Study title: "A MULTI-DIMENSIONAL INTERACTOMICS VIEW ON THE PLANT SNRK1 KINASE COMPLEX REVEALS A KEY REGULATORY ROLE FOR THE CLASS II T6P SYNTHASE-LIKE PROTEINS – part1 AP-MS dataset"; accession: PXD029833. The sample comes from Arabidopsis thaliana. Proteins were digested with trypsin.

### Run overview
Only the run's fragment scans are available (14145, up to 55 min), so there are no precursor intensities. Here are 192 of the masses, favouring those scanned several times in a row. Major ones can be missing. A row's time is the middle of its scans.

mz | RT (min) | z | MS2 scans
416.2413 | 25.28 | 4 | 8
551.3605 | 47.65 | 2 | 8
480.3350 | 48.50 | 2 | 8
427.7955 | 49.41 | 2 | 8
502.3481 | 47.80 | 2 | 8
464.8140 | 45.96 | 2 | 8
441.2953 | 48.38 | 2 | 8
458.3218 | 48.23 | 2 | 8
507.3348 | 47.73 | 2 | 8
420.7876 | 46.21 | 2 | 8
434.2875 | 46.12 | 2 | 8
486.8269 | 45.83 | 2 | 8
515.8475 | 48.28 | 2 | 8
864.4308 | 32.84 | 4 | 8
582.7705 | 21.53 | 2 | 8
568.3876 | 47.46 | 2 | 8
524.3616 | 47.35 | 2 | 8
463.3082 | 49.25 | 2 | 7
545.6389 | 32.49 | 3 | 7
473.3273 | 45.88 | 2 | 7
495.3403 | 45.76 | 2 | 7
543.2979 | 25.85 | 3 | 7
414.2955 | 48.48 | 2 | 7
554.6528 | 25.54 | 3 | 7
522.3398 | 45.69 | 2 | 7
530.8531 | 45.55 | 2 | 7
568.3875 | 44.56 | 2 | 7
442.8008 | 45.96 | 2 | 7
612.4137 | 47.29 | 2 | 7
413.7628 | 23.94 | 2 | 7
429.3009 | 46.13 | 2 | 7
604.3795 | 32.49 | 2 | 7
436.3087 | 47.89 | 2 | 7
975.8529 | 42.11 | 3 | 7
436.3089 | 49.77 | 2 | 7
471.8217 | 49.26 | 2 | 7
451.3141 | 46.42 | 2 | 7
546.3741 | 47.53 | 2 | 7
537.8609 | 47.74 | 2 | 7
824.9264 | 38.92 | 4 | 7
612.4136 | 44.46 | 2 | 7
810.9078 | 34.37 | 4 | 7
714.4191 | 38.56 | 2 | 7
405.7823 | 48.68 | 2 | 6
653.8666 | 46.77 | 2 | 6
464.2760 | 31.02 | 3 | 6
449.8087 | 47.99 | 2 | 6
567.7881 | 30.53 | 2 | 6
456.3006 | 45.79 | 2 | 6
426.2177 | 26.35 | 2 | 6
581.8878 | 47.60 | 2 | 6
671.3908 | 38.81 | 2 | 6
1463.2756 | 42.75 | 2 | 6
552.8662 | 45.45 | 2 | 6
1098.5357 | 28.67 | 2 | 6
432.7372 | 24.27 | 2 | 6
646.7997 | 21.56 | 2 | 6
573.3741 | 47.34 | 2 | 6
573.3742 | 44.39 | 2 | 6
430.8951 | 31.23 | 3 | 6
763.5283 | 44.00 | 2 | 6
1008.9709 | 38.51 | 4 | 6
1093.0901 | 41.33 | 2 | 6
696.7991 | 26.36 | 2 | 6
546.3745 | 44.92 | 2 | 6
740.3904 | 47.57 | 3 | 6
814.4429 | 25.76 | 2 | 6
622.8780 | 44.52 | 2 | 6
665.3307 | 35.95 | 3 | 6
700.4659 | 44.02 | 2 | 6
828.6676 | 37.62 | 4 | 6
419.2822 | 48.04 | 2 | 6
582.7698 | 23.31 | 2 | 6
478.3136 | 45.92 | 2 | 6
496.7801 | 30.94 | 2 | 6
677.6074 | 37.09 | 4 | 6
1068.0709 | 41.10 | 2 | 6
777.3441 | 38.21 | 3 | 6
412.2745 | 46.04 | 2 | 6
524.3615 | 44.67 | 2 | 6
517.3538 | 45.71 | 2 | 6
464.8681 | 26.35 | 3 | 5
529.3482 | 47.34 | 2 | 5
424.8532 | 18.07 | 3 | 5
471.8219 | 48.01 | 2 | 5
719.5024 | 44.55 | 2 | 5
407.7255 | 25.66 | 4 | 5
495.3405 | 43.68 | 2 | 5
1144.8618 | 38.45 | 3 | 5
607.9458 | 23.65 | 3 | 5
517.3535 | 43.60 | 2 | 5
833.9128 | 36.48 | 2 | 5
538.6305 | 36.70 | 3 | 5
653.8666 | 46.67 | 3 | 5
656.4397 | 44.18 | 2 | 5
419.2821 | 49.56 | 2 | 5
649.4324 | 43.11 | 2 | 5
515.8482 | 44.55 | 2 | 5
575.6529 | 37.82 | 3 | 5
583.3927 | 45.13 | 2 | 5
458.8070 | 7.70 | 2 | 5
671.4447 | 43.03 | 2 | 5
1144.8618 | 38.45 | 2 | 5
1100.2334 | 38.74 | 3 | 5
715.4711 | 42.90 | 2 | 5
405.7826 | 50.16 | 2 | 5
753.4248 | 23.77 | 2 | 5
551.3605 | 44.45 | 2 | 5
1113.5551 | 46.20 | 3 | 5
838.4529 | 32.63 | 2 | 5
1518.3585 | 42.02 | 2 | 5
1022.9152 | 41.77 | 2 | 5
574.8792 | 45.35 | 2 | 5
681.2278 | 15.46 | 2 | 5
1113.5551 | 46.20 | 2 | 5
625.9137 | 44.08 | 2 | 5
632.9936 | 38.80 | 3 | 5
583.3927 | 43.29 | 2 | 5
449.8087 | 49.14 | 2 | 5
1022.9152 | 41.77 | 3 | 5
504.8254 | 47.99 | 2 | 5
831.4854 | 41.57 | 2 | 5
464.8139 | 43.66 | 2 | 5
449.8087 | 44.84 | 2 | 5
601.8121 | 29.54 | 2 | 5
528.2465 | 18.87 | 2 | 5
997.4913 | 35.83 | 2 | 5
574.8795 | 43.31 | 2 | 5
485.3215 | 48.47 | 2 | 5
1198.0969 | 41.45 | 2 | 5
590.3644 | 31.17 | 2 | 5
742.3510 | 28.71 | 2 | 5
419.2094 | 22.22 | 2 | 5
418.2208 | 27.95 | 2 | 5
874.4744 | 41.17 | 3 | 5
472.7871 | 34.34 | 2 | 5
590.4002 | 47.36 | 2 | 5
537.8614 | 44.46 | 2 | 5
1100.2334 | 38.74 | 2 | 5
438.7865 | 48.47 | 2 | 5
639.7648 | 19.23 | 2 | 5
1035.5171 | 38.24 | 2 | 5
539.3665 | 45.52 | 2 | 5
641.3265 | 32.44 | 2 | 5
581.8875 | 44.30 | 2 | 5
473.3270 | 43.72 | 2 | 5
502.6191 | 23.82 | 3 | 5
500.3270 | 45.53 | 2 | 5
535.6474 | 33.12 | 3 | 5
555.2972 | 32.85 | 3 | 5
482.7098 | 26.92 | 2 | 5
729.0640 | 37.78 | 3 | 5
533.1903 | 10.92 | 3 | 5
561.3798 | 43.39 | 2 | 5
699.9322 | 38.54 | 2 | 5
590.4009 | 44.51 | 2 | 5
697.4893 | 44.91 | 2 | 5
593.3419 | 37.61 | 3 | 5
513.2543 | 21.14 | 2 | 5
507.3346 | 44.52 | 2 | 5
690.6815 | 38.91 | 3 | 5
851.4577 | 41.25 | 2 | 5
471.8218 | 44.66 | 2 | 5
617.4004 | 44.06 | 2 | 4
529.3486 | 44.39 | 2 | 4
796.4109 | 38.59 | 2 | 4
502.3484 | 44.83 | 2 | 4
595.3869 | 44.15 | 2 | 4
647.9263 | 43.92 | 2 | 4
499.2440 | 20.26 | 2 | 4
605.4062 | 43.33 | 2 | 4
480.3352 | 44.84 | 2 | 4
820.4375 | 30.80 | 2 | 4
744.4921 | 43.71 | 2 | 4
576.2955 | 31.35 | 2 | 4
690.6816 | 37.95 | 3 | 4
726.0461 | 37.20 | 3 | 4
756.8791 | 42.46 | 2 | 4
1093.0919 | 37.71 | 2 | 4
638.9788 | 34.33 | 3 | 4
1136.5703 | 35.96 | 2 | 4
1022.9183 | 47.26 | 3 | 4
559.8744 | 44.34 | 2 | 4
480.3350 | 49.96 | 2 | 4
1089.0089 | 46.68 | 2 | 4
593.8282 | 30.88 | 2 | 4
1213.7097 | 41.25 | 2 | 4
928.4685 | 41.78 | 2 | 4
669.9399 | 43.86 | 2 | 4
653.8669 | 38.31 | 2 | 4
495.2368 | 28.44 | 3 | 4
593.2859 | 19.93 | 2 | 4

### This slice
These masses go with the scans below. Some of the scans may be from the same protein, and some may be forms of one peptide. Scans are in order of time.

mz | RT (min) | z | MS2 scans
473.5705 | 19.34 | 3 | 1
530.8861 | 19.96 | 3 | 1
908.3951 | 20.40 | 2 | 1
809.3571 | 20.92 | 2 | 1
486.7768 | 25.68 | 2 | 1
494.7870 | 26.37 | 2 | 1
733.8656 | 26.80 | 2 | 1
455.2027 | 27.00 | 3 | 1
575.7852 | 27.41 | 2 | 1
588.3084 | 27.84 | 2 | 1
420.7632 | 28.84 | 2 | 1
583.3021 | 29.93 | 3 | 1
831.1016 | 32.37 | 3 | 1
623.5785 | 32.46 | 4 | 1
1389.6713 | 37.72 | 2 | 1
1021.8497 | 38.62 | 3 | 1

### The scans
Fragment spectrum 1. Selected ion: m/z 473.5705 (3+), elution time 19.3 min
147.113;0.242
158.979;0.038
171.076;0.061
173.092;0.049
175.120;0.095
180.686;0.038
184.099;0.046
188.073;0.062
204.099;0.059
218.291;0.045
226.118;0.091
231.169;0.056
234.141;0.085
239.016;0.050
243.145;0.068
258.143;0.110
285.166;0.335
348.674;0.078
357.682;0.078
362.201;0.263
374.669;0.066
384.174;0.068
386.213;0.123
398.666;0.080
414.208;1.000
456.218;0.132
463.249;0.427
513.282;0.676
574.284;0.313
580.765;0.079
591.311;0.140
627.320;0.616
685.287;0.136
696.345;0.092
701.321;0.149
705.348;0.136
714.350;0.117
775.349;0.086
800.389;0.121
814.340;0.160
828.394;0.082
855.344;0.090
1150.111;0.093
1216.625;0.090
Sequence: RQEVNSNQTSQK, probability 99%
Source protein: non-specific serine/threonine protein kinase (Q9MAI7)
Annotated peaks: 147.113 [y1]; 173.092 [y3-NH3++]; 258.143 [y2-NH3]; 285.166 [b2]; 348.674 [b6-H2O++]; 357.682 [b6++]; 362.201 [y3]; 386.213 [a3]; 414.208 [b3]; 463.249 [y4]; 513.282 [b4]; 574.284 [y5-NH3]; 591.311 [y5]; 627.320 [b5]; 696.345 [b6-H2O]; 705.348 [y6]; 714.350 [b6]; 775.349 [y7-NH3]; 828.394 [b7]

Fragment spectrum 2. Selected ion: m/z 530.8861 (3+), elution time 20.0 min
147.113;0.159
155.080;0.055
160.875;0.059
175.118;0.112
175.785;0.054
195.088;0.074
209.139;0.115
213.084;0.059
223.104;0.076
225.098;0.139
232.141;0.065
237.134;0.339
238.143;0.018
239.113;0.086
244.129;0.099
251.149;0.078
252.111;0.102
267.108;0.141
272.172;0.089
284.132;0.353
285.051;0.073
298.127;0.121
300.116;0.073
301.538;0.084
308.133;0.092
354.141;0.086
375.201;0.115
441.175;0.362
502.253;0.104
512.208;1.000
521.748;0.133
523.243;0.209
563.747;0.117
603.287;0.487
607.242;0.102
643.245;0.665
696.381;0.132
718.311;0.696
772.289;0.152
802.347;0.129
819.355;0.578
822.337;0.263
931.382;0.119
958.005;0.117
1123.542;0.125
Sequence: SSHEAMETDNNNNK, probability 99%
Source protein: hypothetical protein (AT9943_LOCUS18664, A0A7G2F6T4)
Annotated peaks: 147.113 [y1]; 225.098 [internal-SH]; 239.113 [internal-HE-CO]; 244.129 [y2-NH3]; 267.108 [internal-HE]; 284.132 [a3]; 354.141 [internal-SHE]; 375.201 [y3]; 441.175 [b4]; 512.208 [b5]; 603.287 [y5]; 643.245 [b6]; 718.311 [y6]; 772.289 [b7]; 802.347 [y7-NH3]; 819.355 [y7]; 931.382 [y8-NH3]

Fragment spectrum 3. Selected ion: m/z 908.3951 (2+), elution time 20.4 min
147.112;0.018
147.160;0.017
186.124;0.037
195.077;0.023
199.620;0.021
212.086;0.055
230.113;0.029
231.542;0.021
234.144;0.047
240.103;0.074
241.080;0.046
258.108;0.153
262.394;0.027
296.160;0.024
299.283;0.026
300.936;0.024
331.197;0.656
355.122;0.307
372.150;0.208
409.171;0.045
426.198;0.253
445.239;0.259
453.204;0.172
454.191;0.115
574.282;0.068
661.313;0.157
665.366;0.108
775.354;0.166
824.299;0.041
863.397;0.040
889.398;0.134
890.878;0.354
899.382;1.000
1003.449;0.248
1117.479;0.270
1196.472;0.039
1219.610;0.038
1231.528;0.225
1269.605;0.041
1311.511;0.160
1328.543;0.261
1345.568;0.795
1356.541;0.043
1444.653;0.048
Sequence: QENVNNNNNNSENPSK, probability 99%
Source protein: Dof zinc finger protein DOF2.1 (DOF2.1, Q8LE43)
Annotated peaks: 147.112 [y1]; 230.113 [a2]; 234.144 [y2]; 241.080 [b2-NH3]; 258.108 [b2]; 331.197 [y3]; 355.122 [b3-NH3]; 372.150 [b3]; 445.239 [y4]; 453.204 [b4-H2O]; 454.191 [b4-NH3]; 574.282 [y5]; 661.313 [y6]; 775.354 [y7]; 889.398 [y8]; 899.382 [parent-H2O++]; 1003.449 [y9]; 1117.479 [y10]; 1231.528 [y11]; 1328.543 [y12-NH3]; 1345.568 [y12]

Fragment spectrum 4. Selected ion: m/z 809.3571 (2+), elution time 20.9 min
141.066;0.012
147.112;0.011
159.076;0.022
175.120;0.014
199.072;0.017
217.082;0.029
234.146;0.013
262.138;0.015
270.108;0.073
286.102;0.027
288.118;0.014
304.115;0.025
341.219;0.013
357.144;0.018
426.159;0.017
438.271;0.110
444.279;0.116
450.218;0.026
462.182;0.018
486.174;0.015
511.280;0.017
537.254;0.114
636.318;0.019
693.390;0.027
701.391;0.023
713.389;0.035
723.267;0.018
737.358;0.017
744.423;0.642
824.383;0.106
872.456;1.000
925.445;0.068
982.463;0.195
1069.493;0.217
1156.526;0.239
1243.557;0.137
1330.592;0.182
Sequence: ASESSSSGTSTVSSTDK, probability 99%
Source protein: Iron-sulfur cluster assembly SufBD family protein ABCI8, chloroplastic (ABCI8, Q9ZS97)
Annotated peaks: 141.066 [b2-H2O]; 147.112 [y1]; 159.076 [b2]; 199.072 [internal-SE-H2O]; 217.082 [internal-SE]; 262.138 [y2]; 270.108 [b3-H2O]; 286.102 [internal-SES-H2O]; 288.118 [b3]; 304.115 [internal-SES]; 357.144 [b4-H2O]; 450.218 [y4]; 462.182 [b5]; 537.254 [y5]; 636.318 [y6]; 737.358 [y7]; 925.445 [y9]; 982.463 [y10]; 1069.493 [y11]; 1156.526 [y12]; 1243.557 [y13]; 1330.592 [y14]

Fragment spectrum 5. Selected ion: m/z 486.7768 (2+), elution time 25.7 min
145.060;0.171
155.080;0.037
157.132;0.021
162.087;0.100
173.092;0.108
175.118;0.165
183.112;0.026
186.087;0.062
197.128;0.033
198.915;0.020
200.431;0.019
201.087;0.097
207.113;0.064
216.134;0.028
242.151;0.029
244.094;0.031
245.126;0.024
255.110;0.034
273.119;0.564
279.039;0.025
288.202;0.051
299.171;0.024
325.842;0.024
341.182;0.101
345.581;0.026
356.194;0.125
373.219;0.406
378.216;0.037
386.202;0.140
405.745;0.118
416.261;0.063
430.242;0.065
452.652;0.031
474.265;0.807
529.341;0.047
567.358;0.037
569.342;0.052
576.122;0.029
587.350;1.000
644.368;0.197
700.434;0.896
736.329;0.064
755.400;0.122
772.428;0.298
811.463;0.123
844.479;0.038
Sequence: SGQLLTPTR, probability 99%
Source protein: Sucrose nonfermenting 4-like protein (SNF4, Q944A6)
Annotated peaks: 145.060 [b2]; 175.118 [y1]; 186.087 [internal-GQ]; 242.151 [internal-QL]; 245.126 [a3]; 255.110 [b3-H2O]; 273.119 [b3]; 299.171 [internal-GQL]; 356.194 [y3-NH3]; 373.219 [y3]; 386.202 [b4]; 405.745 [y7-H2O++]; 474.265 [y4]; 569.342 [y5-H2O]; 587.350 [y5]; 700.434 [y6]; 811.463 [y7-NH3]

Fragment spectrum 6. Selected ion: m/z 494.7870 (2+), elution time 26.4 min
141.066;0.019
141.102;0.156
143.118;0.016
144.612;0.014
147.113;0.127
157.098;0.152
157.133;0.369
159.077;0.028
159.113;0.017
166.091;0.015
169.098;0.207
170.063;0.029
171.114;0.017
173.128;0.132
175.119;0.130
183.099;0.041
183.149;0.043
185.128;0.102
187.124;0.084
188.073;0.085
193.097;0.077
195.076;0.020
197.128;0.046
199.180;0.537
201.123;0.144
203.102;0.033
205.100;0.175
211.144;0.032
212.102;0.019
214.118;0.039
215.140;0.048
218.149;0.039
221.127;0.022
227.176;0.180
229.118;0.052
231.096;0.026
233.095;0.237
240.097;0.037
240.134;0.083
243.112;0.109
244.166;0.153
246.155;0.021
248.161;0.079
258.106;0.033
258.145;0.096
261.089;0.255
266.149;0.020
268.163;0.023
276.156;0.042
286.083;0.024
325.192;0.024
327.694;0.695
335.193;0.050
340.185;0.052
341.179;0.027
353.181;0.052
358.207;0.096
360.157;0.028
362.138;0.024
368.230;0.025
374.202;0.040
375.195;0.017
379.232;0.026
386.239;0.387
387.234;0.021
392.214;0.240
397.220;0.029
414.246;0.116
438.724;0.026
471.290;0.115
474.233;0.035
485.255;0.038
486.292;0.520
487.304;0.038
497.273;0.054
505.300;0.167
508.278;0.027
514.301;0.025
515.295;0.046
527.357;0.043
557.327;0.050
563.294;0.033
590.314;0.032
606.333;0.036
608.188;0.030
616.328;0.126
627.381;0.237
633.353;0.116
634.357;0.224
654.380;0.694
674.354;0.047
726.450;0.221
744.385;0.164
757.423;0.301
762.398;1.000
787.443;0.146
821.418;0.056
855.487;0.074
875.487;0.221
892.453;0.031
Sequence: LIEQLGSTK, probability 99%
Source protein: non-specific serine/threonine protein kinase (Q9MAI7)
Annotated peaks: 147.113 [y1]; 199.180 [a2]; 227.176 [b2]; 240.134 [internal-LGS-H2O]; 248.161 [y2]; 258.145 [internal-LGS]; 335.193 [y3]; 374.202 [y4-H2O]; 392.214 [y4]; 505.300 [y5]; 616.328 [y6-NH3]; 633.353 [y6]; 654.380 [b6]; 744.385 [y7-H2O]; 762.398 [y7]; 875.487 [y8]

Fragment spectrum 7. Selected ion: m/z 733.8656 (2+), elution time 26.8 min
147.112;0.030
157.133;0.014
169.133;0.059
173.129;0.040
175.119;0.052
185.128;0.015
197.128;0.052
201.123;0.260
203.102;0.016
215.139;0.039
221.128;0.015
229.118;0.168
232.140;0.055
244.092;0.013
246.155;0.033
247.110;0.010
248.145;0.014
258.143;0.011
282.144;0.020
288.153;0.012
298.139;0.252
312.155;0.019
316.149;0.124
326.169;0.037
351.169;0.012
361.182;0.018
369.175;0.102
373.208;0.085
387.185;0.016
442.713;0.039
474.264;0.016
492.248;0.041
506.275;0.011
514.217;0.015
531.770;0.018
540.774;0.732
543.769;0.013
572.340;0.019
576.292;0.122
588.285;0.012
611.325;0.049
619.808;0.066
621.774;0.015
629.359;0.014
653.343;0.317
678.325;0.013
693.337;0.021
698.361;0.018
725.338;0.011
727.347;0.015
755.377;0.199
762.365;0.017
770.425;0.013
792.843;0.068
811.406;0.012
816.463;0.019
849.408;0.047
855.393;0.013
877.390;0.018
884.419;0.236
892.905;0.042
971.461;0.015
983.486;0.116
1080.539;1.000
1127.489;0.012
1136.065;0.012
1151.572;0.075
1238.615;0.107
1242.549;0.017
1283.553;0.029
Sequence: DLSAPVEGSHLEGR, probability 99%
Source protein: hypothetical protein (AT9943_LOCUS18664, A0A7G2F6T4)
Annotated peaks: 169.133 [internal-PV-CO]; 175.119 [y1]; 197.128 [internal-PV]; 201.123 [a2]; 229.118 [b2]; 232.140 [y2]; 288.153 [a3]; 298.139 [b3-H2O]; 316.149 [b3]; 326.169 [internal-PVE]; 361.182 [y3]; 369.175 [b4-H2O]; 387.185 [b4]; 442.713 [y8++]; 474.264 [y4]; 492.248 [y9++]; 531.770 [y10-H2O++]; 540.774 [y10++]; 576.292 [y11++]; 611.325 [y5]; 619.808 [y12++]; 698.361 [y6]; 755.377 [y7]; 884.419 [y8]; 983.486 [y9]; 1080.539 [y10]; 1151.572 [y11]; 1238.615 [y12]

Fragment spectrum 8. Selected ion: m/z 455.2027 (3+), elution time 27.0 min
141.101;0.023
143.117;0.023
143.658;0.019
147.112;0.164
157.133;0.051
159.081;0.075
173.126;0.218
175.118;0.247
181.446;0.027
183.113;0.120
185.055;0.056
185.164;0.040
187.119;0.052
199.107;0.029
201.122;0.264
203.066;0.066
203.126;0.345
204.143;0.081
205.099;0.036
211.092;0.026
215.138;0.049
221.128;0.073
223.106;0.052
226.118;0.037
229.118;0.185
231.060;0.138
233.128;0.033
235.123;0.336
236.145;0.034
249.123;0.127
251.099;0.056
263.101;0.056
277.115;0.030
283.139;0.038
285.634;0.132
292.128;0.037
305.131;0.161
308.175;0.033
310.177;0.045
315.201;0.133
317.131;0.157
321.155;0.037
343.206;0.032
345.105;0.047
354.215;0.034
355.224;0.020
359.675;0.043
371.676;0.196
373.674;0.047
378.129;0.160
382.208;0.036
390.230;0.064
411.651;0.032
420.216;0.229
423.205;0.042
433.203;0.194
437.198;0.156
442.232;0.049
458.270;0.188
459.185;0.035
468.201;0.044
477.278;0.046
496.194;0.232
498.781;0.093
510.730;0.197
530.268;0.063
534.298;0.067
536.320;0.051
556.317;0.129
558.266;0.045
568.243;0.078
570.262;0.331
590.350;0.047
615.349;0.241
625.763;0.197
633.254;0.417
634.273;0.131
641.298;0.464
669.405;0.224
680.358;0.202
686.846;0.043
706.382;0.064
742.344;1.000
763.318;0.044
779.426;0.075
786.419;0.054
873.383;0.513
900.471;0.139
Sequence: IDDFMTAHEER, probability 99%
Source protein: Ribosomal RNA-processing 7 protein (RRP7, A0A1P8BGF0)
Annotated peaks: 175.118 [y1]; 201.122 [a2]; 229.118 [b2]; 285.634 [y4++]; 321.155 [y5++]; 371.676 [y6++]; 378.129 [internal-DDF]; 433.203 [y3]; 437.198 [y7++]; 510.730 [y8++]; 568.243 [y9++]; 570.262 [y4]; 625.763 [y10++]; 641.298 [y5]; 742.344 [y6]; 873.383 [y7]

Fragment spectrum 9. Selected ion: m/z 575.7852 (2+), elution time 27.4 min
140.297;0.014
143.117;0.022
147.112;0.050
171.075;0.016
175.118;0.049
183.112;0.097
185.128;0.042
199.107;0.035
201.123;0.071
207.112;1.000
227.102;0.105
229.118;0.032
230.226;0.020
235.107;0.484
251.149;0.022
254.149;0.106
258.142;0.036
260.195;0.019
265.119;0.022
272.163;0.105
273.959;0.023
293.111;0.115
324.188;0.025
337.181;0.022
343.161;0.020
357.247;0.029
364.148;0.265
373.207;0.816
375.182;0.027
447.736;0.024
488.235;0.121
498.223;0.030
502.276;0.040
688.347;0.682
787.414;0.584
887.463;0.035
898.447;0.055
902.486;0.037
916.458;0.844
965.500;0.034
Sequence: AYEVLSDPEK, probability 99%
Source protein: Chaperone protein dnaJ 3 (ATJ3, Q94AW8) (or a close relative)
Annotated peaks: 147.112 [y1]; 183.112 [internal-LS-H2O]; 199.107 [internal-PE-CO]; 201.123 [internal-LS]; 207.112 [a2]; 227.102 [internal-PE]; 229.118 [internal-EV]; 235.107 [b2]; 258.142 [y2-H2O]; 265.119 [internal-YE-CO]; 293.111 [internal-YE]; 364.148 [b3]; 373.207 [y3]; 488.235 [y4]; 688.347 [y6]; 787.414 [y7]; 898.447 [y8-H2O]; 916.458 [y8]

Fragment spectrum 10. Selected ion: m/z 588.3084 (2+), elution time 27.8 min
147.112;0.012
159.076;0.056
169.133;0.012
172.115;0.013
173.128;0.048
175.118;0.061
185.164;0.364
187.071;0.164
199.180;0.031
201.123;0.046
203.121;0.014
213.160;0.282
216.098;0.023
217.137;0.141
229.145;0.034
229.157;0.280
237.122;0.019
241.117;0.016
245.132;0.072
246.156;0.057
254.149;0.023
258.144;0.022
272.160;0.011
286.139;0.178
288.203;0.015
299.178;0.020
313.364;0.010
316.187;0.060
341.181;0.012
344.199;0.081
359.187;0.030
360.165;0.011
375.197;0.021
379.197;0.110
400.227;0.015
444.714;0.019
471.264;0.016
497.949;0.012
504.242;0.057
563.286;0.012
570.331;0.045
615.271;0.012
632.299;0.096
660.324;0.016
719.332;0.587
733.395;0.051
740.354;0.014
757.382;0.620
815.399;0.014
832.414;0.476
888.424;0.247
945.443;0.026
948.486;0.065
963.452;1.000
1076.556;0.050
Sequence: VIMLSQEEAR, probability 99%
Source protein: Chaperone protein ClpC2, chloroplastic (CLPC2, Q9SXJ7)
Annotated peaks: 173.128 [internal-LS-CO]; 175.118 [y1]; 185.164 [a2]; 201.123 [internal-LS]; 213.160 [b2]; 216.098 [internal-SQ]; 217.137 [internal-IM-CO]; 245.132 [internal-IM]; 246.156 [y2]; 344.199 [b3]; 360.165 [y6++]; 375.197 [y3]; 504.242 [y4]; 615.271 [y5-NH3]; 632.299 [y5]; 719.332 [y6]; 815.399 [y7-NH3]; 832.414 [y7]; 945.443 [y8-H2O]; 963.452 [y8]; 1076.556 [y9]

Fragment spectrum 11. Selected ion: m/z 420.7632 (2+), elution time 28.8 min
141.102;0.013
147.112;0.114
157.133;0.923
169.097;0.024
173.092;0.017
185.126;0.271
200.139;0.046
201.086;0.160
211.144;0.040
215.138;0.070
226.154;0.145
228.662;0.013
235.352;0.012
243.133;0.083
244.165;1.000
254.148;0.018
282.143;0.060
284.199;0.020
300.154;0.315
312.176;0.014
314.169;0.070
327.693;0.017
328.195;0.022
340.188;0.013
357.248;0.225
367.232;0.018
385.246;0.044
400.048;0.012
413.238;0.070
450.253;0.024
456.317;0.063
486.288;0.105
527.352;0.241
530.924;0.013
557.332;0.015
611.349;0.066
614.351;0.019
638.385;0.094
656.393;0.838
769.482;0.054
Sequence: ALEAVLPK, probability 85%; else AIEAVLPK, probability 15%
Source protein: Chaperone protein dnaJ 3 (ATJ3, Q94AW8) (or a close relative)
Annotated peaks (best match): 147.112 [y1]; 157.133 [a2]; 173.092 [internal-EA-CO]; 185.126 [b2]; 201.086 [internal-EA]; 211.144 [internal-LP]; 215.138 [internal-LE-CO]; 226.154 [y2-H2O]; 228.662 [y4++]; 243.133 [internal-LE]; 244.165 [y2]; 282.143 [internal-EAV-H2O]; 300.154 [internal-EAV]; 314.169 [b3]; 357.248 [y3]; 385.246 [y7++]; 413.238 [internal-LEAV]; 456.317 [y4]; 527.352 [y5]; 638.385 [y6-H2O]; 656.393 [y6]; 769.482 [y7]

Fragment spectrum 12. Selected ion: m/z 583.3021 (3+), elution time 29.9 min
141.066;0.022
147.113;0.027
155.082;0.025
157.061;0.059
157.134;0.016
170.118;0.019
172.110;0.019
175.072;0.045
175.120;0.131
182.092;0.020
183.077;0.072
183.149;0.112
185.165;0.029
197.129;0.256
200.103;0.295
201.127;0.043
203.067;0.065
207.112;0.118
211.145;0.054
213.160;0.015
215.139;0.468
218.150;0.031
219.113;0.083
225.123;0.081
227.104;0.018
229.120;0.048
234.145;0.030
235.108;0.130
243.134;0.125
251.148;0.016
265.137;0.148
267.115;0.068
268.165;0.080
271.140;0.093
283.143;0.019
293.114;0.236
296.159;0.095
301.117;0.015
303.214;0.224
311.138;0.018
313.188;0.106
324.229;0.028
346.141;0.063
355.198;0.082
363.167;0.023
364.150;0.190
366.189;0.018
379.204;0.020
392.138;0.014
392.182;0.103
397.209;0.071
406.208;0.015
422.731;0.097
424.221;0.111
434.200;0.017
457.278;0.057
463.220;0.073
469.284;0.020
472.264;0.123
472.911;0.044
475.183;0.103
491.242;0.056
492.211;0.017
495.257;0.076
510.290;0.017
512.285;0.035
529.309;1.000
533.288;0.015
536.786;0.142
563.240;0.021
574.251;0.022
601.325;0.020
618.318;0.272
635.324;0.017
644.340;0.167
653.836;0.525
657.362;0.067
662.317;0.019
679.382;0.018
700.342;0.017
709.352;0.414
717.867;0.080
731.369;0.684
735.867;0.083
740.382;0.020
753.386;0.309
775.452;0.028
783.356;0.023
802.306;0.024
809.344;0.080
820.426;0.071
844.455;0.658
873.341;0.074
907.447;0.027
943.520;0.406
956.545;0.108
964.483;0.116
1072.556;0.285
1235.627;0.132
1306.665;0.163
Sequence: ELAQAYEVLSDPEKR, probability 99%
Source protein: Chaperone protein dnaJ 3 (ATJ3, Q94AW8) (or a close relative)
Annotated peaks: 172.110 [internal-AQ-CO]; 175.072 [internal-SD-CO]; 175.120 [y1]; 185.165 [internal-VL-CO]; 200.103 [internal-AQ]; 203.067 [internal-SD]; 207.112 [internal-AY-CO]; 213.160 [internal-VL]; 215.139 [a2]; 225.123 [b2-H2O]; 227.104 [internal-PE]; 229.120 [internal-EV]; 235.108 [internal-AY]; 243.134 [b2]; 271.140 [internal-AQA]; 293.114 [internal-YE]; 296.159 [b3-H2O]; 303.214 [y2]; 313.188 [internal-LAQ]; 346.141 [internal-AYE-H2O]; 355.198 [internal-PEK]; 363.167 [internal-QAY]; 364.150 [internal-AYE]; 366.189 [y6++]; 392.182 [internal-YEV]; 422.731 [y7++]; 424.221 [b4-H2O]; 463.220 [internal-AYEV]; 472.264 [y8++]; 492.211 [internal-QAYE]; 495.257 [b5-H2O]; 512.285 [y4-NH3]; 529.309 [y4]; 536.786 [y9++]; 618.318 [y10++]; 644.340 [y5]; 653.836 [y11++]; 709.352 [y12-NH3++]; 717.867 [y12++]; 731.369 [y6]; 753.386 [y13++]; 844.455 [y7]; 943.520 [y8]; 1072.556 [y9]; 1235.627 [y10]; 1306.665 [y11]

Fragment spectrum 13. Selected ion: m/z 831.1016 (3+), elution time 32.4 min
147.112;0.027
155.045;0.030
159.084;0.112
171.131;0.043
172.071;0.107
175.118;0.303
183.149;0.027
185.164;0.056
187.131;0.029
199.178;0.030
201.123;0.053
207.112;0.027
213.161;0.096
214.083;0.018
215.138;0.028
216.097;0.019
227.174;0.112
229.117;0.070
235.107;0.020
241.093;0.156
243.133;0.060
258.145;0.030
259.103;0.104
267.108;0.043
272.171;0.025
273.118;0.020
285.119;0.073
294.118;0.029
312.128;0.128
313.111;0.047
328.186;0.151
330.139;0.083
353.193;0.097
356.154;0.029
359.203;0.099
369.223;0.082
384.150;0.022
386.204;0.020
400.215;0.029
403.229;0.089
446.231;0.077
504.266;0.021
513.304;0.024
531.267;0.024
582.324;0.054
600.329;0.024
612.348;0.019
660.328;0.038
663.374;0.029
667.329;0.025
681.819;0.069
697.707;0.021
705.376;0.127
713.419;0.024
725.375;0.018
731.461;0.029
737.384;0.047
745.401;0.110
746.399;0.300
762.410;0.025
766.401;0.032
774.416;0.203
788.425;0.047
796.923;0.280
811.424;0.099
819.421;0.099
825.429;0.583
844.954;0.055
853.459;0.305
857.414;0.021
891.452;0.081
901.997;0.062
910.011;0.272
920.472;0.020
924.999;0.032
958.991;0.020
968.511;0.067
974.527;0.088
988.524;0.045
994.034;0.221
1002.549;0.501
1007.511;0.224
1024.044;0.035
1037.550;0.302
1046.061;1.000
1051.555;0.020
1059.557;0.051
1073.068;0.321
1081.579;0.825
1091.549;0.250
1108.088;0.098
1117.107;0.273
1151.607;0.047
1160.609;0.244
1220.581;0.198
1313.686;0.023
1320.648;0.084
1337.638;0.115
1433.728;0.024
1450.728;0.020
Sequence: GNSAASGQLLTPTRFVWPYGGRR, probability 99%
Source protein: Sucrose nonfermenting 4-like protein (SNF4, Q944A6)
Annotated peaks: 155.045 [b2-NH3]; 172.071 [b2]; 175.118 [y1]; 199.178 [internal-LL-CO]; 215.138 [internal-LT]; 216.097 [internal-ASG]; 227.174 [internal-LL]; 241.093 [b3-H2O]; 259.103 [b3]; 273.118 [internal-NSA]; 312.128 [b4-H2O]; 313.111 [b4-NH3]; 330.139 [b4]; 353.193 [y6++]; 384.150 [b5-NH3]; 386.204 [internal-SGQL]; 446.231 [y7++]; 531.267 [internal-PYGGR]; 705.376 [y6]; 737.384 [y12-H2O++]; 746.399 [y12++]; 796.923 [y13++]; 825.429 [parent-NH3+++]; 844.954 [y14-NH3++]; 853.459 [y14++]; 891.452 [y7]; 910.011 [y15++]; 994.034 [y17-NH3++]; 1002.549 [y17++]; 1037.550 [y18-NH3++]; 1046.061 [y18++]; 1073.068 [y19-NH3++]; 1081.579 [y19++]; 1108.088 [y20-H2O++]; 1117.107 [y20++]; 1151.607 [y21-H2O++]; 1160.609 [y21++]

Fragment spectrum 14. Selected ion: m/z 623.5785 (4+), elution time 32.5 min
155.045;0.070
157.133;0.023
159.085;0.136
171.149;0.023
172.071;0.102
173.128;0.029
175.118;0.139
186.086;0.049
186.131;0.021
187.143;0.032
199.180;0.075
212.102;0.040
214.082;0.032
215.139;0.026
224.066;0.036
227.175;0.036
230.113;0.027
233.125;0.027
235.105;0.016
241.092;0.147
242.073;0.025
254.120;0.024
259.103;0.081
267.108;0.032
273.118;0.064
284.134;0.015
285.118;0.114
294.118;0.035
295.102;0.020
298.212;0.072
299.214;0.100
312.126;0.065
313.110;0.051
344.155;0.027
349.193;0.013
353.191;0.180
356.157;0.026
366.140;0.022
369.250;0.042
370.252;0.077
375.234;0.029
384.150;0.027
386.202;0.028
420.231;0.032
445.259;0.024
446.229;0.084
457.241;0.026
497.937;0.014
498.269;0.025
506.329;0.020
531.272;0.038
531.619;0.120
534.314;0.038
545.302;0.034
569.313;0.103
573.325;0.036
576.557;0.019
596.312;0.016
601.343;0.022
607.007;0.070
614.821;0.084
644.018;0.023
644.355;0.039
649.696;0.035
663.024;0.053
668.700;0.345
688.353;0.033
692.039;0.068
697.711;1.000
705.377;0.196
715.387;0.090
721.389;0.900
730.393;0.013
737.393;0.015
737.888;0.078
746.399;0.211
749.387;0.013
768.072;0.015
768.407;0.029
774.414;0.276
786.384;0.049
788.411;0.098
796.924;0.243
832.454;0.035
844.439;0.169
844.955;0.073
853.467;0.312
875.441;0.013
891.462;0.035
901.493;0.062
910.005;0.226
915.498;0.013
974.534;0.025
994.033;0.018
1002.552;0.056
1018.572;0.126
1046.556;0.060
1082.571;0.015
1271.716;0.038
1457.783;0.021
The same neutral mass as scan 13, in a different charge state and at about the same time. Recurring here: that scan's y6++, y7, y7++, y12++, y13++, y14++, y15++ and y17++.
Sequence: GNSAASGQLLTPTRFVWPYGGRR, probability 99%
Source protein: Sucrose nonfermenting 4-like protein (SNF4, Q944A6)
Annotated peaks: 155.045 [b2-NH3]; 172.071 [b2]; 175.118 [y1]; 186.086 [internal-GQ]; 187.143 [internal-LT-CO]; 199.180 [internal-LL-CO]; 212.102 [internal-SAA-H2O]; 215.139 [internal-LT]; 227.175 [internal-LL]; 230.113 [internal-SAA]; 241.092 [b3-H2O]; 242.073 [b3-NH3]; 259.103 [b3]; 273.118 [internal-NSA]; 312.126 [b4-H2O]; 313.110 [b4-NH3]; 344.155 [internal-NSAA]; 353.191 [y6++]; 384.150 [b5-NH3]; 386.202 [internal-SGQL]; 445.259 [y4]; 446.229 [y7++]; 497.937 [y12+++]; 498.269 [y12+++ M+1]; 531.619 [y13+++]; 569.313 [y14+++]; 601.343 [internal-PTRFV]; 607.007 [y15+++]; 649.696 [y16+++]; 668.700 [y17+++]; 688.353 [y6-NH3]; 697.711 [y18+++]; 705.377 [y6]; 721.389 [y19+++]; 737.393 [y12-H2O++]; 737.888 [y12-NH3++]; 746.399 [y12++]; 788.411 [y13-NH3++]; 796.924 [y13++]; 844.955 [y14-NH3++]; 853.467 [y14++]; 891.462 [y7]; 901.493 [y15-NH3++]; 910.005 [y15++]; 994.033 [y17-NH3++]; 1002.552 [y17++]

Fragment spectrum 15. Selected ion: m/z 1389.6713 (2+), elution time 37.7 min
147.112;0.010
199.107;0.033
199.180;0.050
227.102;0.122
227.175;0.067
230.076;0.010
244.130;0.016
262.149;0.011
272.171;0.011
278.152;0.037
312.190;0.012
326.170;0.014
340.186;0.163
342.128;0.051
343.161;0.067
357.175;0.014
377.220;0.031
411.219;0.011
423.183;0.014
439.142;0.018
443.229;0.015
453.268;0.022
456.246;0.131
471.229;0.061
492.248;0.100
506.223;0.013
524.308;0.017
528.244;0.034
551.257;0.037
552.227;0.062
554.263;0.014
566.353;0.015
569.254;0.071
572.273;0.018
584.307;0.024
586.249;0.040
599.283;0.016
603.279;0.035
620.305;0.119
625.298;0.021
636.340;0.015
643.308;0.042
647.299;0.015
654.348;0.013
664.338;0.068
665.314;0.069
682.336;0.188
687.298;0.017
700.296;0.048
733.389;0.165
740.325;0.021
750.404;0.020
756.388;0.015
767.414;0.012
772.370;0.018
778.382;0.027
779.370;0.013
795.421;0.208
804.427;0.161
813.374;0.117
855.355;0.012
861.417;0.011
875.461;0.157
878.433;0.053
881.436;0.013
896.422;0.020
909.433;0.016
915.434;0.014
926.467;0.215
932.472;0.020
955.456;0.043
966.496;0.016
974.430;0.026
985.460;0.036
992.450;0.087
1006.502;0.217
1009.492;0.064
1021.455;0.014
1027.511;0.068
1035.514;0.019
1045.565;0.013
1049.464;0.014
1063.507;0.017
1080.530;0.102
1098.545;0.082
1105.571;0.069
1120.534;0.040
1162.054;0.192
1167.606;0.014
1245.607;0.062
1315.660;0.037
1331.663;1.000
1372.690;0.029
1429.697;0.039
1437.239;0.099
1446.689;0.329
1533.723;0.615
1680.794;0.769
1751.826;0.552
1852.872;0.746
Sequence: ILNDPELMTAFSDPEVMAALQDVMK, probability 99%
Source protein: FAM10 family protein At4g22670 (At4g22670, Q93YR3)
Annotated peaks: 147.112 [y1]; 199.107 [internal-PE-CO]; 199.180 [a2]; 227.102 [internal-PE]; 227.175 [b2]; 230.076 [internal-ND]; 278.152 [y2]; 326.170 [internal-PEV]; 340.186 [internal-PEL]; 342.128 [internal-DPE]; 343.161 [internal-LND]; 357.175 [internal-LQD]; 377.220 [y3]; 456.246 [b4]; 471.229 [internal-PELM]; 492.248 [y4]; 528.244 [internal-PEVMA]; 572.273 [internal-PELMT]; 599.283 [internal-PEVMAA]; 603.279 [y5-NH3]; 620.305 [y5]; 643.308 [internal-PELMTA]; 665.314 [b6-NH3]; 682.336 [b6]; 733.389 [y6]; 795.421 [b7]; 804.427 [y7]; 875.461 [y8]; 909.433 [b8-NH3]; 926.467 [b8]; 1006.502 [y9]; 1009.492 [b9-H2O]; 1027.511 [b9]; 1080.530 [b10-H2O]; 1098.545 [b10]; 1105.571 [y10]; 1162.054 [y21++]; 1245.607 [b11]; 1331.663 [y12]; 1446.689 [y13]; 1533.723 [y14]; 1680.794 [y15]; 1751.826 [y16]; 1852.872 [y17]

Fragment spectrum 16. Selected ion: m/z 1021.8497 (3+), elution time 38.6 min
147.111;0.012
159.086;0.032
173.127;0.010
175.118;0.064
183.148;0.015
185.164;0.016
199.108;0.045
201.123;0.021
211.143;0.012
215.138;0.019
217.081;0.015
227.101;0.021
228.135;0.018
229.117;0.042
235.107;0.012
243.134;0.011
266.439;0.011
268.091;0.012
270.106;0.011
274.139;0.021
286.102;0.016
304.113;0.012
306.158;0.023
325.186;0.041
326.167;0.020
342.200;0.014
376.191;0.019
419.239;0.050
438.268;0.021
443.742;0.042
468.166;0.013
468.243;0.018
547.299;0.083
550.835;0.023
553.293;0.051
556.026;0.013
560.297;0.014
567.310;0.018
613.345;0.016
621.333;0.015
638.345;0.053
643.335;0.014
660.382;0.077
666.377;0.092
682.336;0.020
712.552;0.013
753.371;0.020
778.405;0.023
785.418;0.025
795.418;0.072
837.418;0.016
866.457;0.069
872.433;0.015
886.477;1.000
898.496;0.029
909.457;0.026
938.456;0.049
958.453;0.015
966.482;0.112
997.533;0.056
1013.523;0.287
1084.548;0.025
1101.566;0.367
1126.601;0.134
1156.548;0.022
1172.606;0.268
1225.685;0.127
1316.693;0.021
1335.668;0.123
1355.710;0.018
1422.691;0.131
Sequence: IDPLNLEAFLVEASESYASQPEIQLMR, probability 99%
Source protein: At1g70770 (F15H11.2, Q9S791)
Annotated peaks: 175.118 [y1]; 183.148 [internal-PL-CO]; 199.108 [internal-PE-CO]; 201.123 [a2]; 211.143 [internal-PL]; 215.138 [internal-LE-CO]; 217.081 [internal-SE]; 227.101 [internal-PE]; 228.135 [internal-LN]; 229.117 [b2]; 235.107 [internal-YA]; 243.134 [internal-LE]; 286.102 [internal-SES-H2O]; 304.113 [internal-SES]; 306.158 [y2]; 325.186 [internal-PLN]; 326.167 [b3]; 342.200 [internal-LVE]; 419.239 [y3]; 438.268 [internal-PLNL]; 443.742 [y7++]; 468.243 [internal-QPEI]; 547.299 [y4]; 553.293 [b5]; 567.310 [internal-PLNLE]; 638.345 [internal-PLNLEA]; 660.382 [y5]; 666.377 [b6]; 795.418 [b7]; 866.457 [b8]; 886.477 [y7]; 1013.523 [b9]; 1084.548 [y9-NH3]; 1101.566 [y9]; 1126.601 [b10]; 1172.606 [y10]; 1225.685 [b11]; 1335.668 [y11]; 1422.691 [y12]

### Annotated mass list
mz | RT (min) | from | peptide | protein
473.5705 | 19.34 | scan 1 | RQEVNSNQTSQK | non-specific serine/threonine protein kinase (Q9MAI7)
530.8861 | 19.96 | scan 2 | SSHEAMETDNNNNK | hypothetical protein (A0A7G2F6T4)
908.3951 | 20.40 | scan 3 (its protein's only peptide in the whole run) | QENVNNNNNNSENPSK | DOF2.1 (rests on one peptide)
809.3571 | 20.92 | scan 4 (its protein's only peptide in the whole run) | ASESSSSGTSTVSSTDK | ABCI8 (rests on one peptide)
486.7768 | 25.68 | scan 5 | SGQLLTPTR | SNF4
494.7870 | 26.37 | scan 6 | LIEQLGSTK | non-specific serine/threonine protein kinase (Q9MAI7)
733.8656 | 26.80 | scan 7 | DLSAPVEGSHLEGR | hypothetical protein (A0A7G2F6T4)
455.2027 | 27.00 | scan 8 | IDDFMTAHEER | RRP7
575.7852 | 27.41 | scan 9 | AYEVLSDPEK | ATJ3 (or a close relative)
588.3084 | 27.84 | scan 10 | VIMLSQEEAR | CLPC2
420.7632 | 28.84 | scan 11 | ALEAVLPK | ATJ3 (or a close relative)
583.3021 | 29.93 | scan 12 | ELAQAYEVLSDPEKR | ATJ3 (or a close relative)
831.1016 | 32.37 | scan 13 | GNSAASGQLLTPTRFVWPYGGRR | SNF4
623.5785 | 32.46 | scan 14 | GNSAASGQLLTPTRFVWPYGGRR | SNF4
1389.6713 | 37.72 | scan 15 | ILNDPELMTAFSDPEVMAALQDVMK | At4g22670
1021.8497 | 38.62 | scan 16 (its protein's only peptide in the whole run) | IDPLNLEAFLVEASESYASQPEIQLMR | F15H11.2 (rests on one peptide)

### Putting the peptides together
- Scans 1 and 6: 2 peptides of non-specific serine/threonine protein kinase (Q9MAI7). These scans cover residues 370-381 and 620-628 of its 690 residues.
- Scans 2 and 7: 2 peptides of hypothetical protein (AT9943_LOCUS18664, A0A7G2F6T4). These scans cover residues 324-337 and 821-834 of its 966 residues.
- Scans 5, 13 and 14: 2 peptides of Sucrose nonfermenting 4-like protein (SNF4, Q944A6). These scans cover residues 11-33 of its 487 residues.
- Scans 9, 11 and 12: 3 peptides of Chaperone protein dnaJ 3 (ATJ3, Q94AW8). These scans cover residues 54-68 and 353-360 of its 420 residues. Each could also come from a close relative.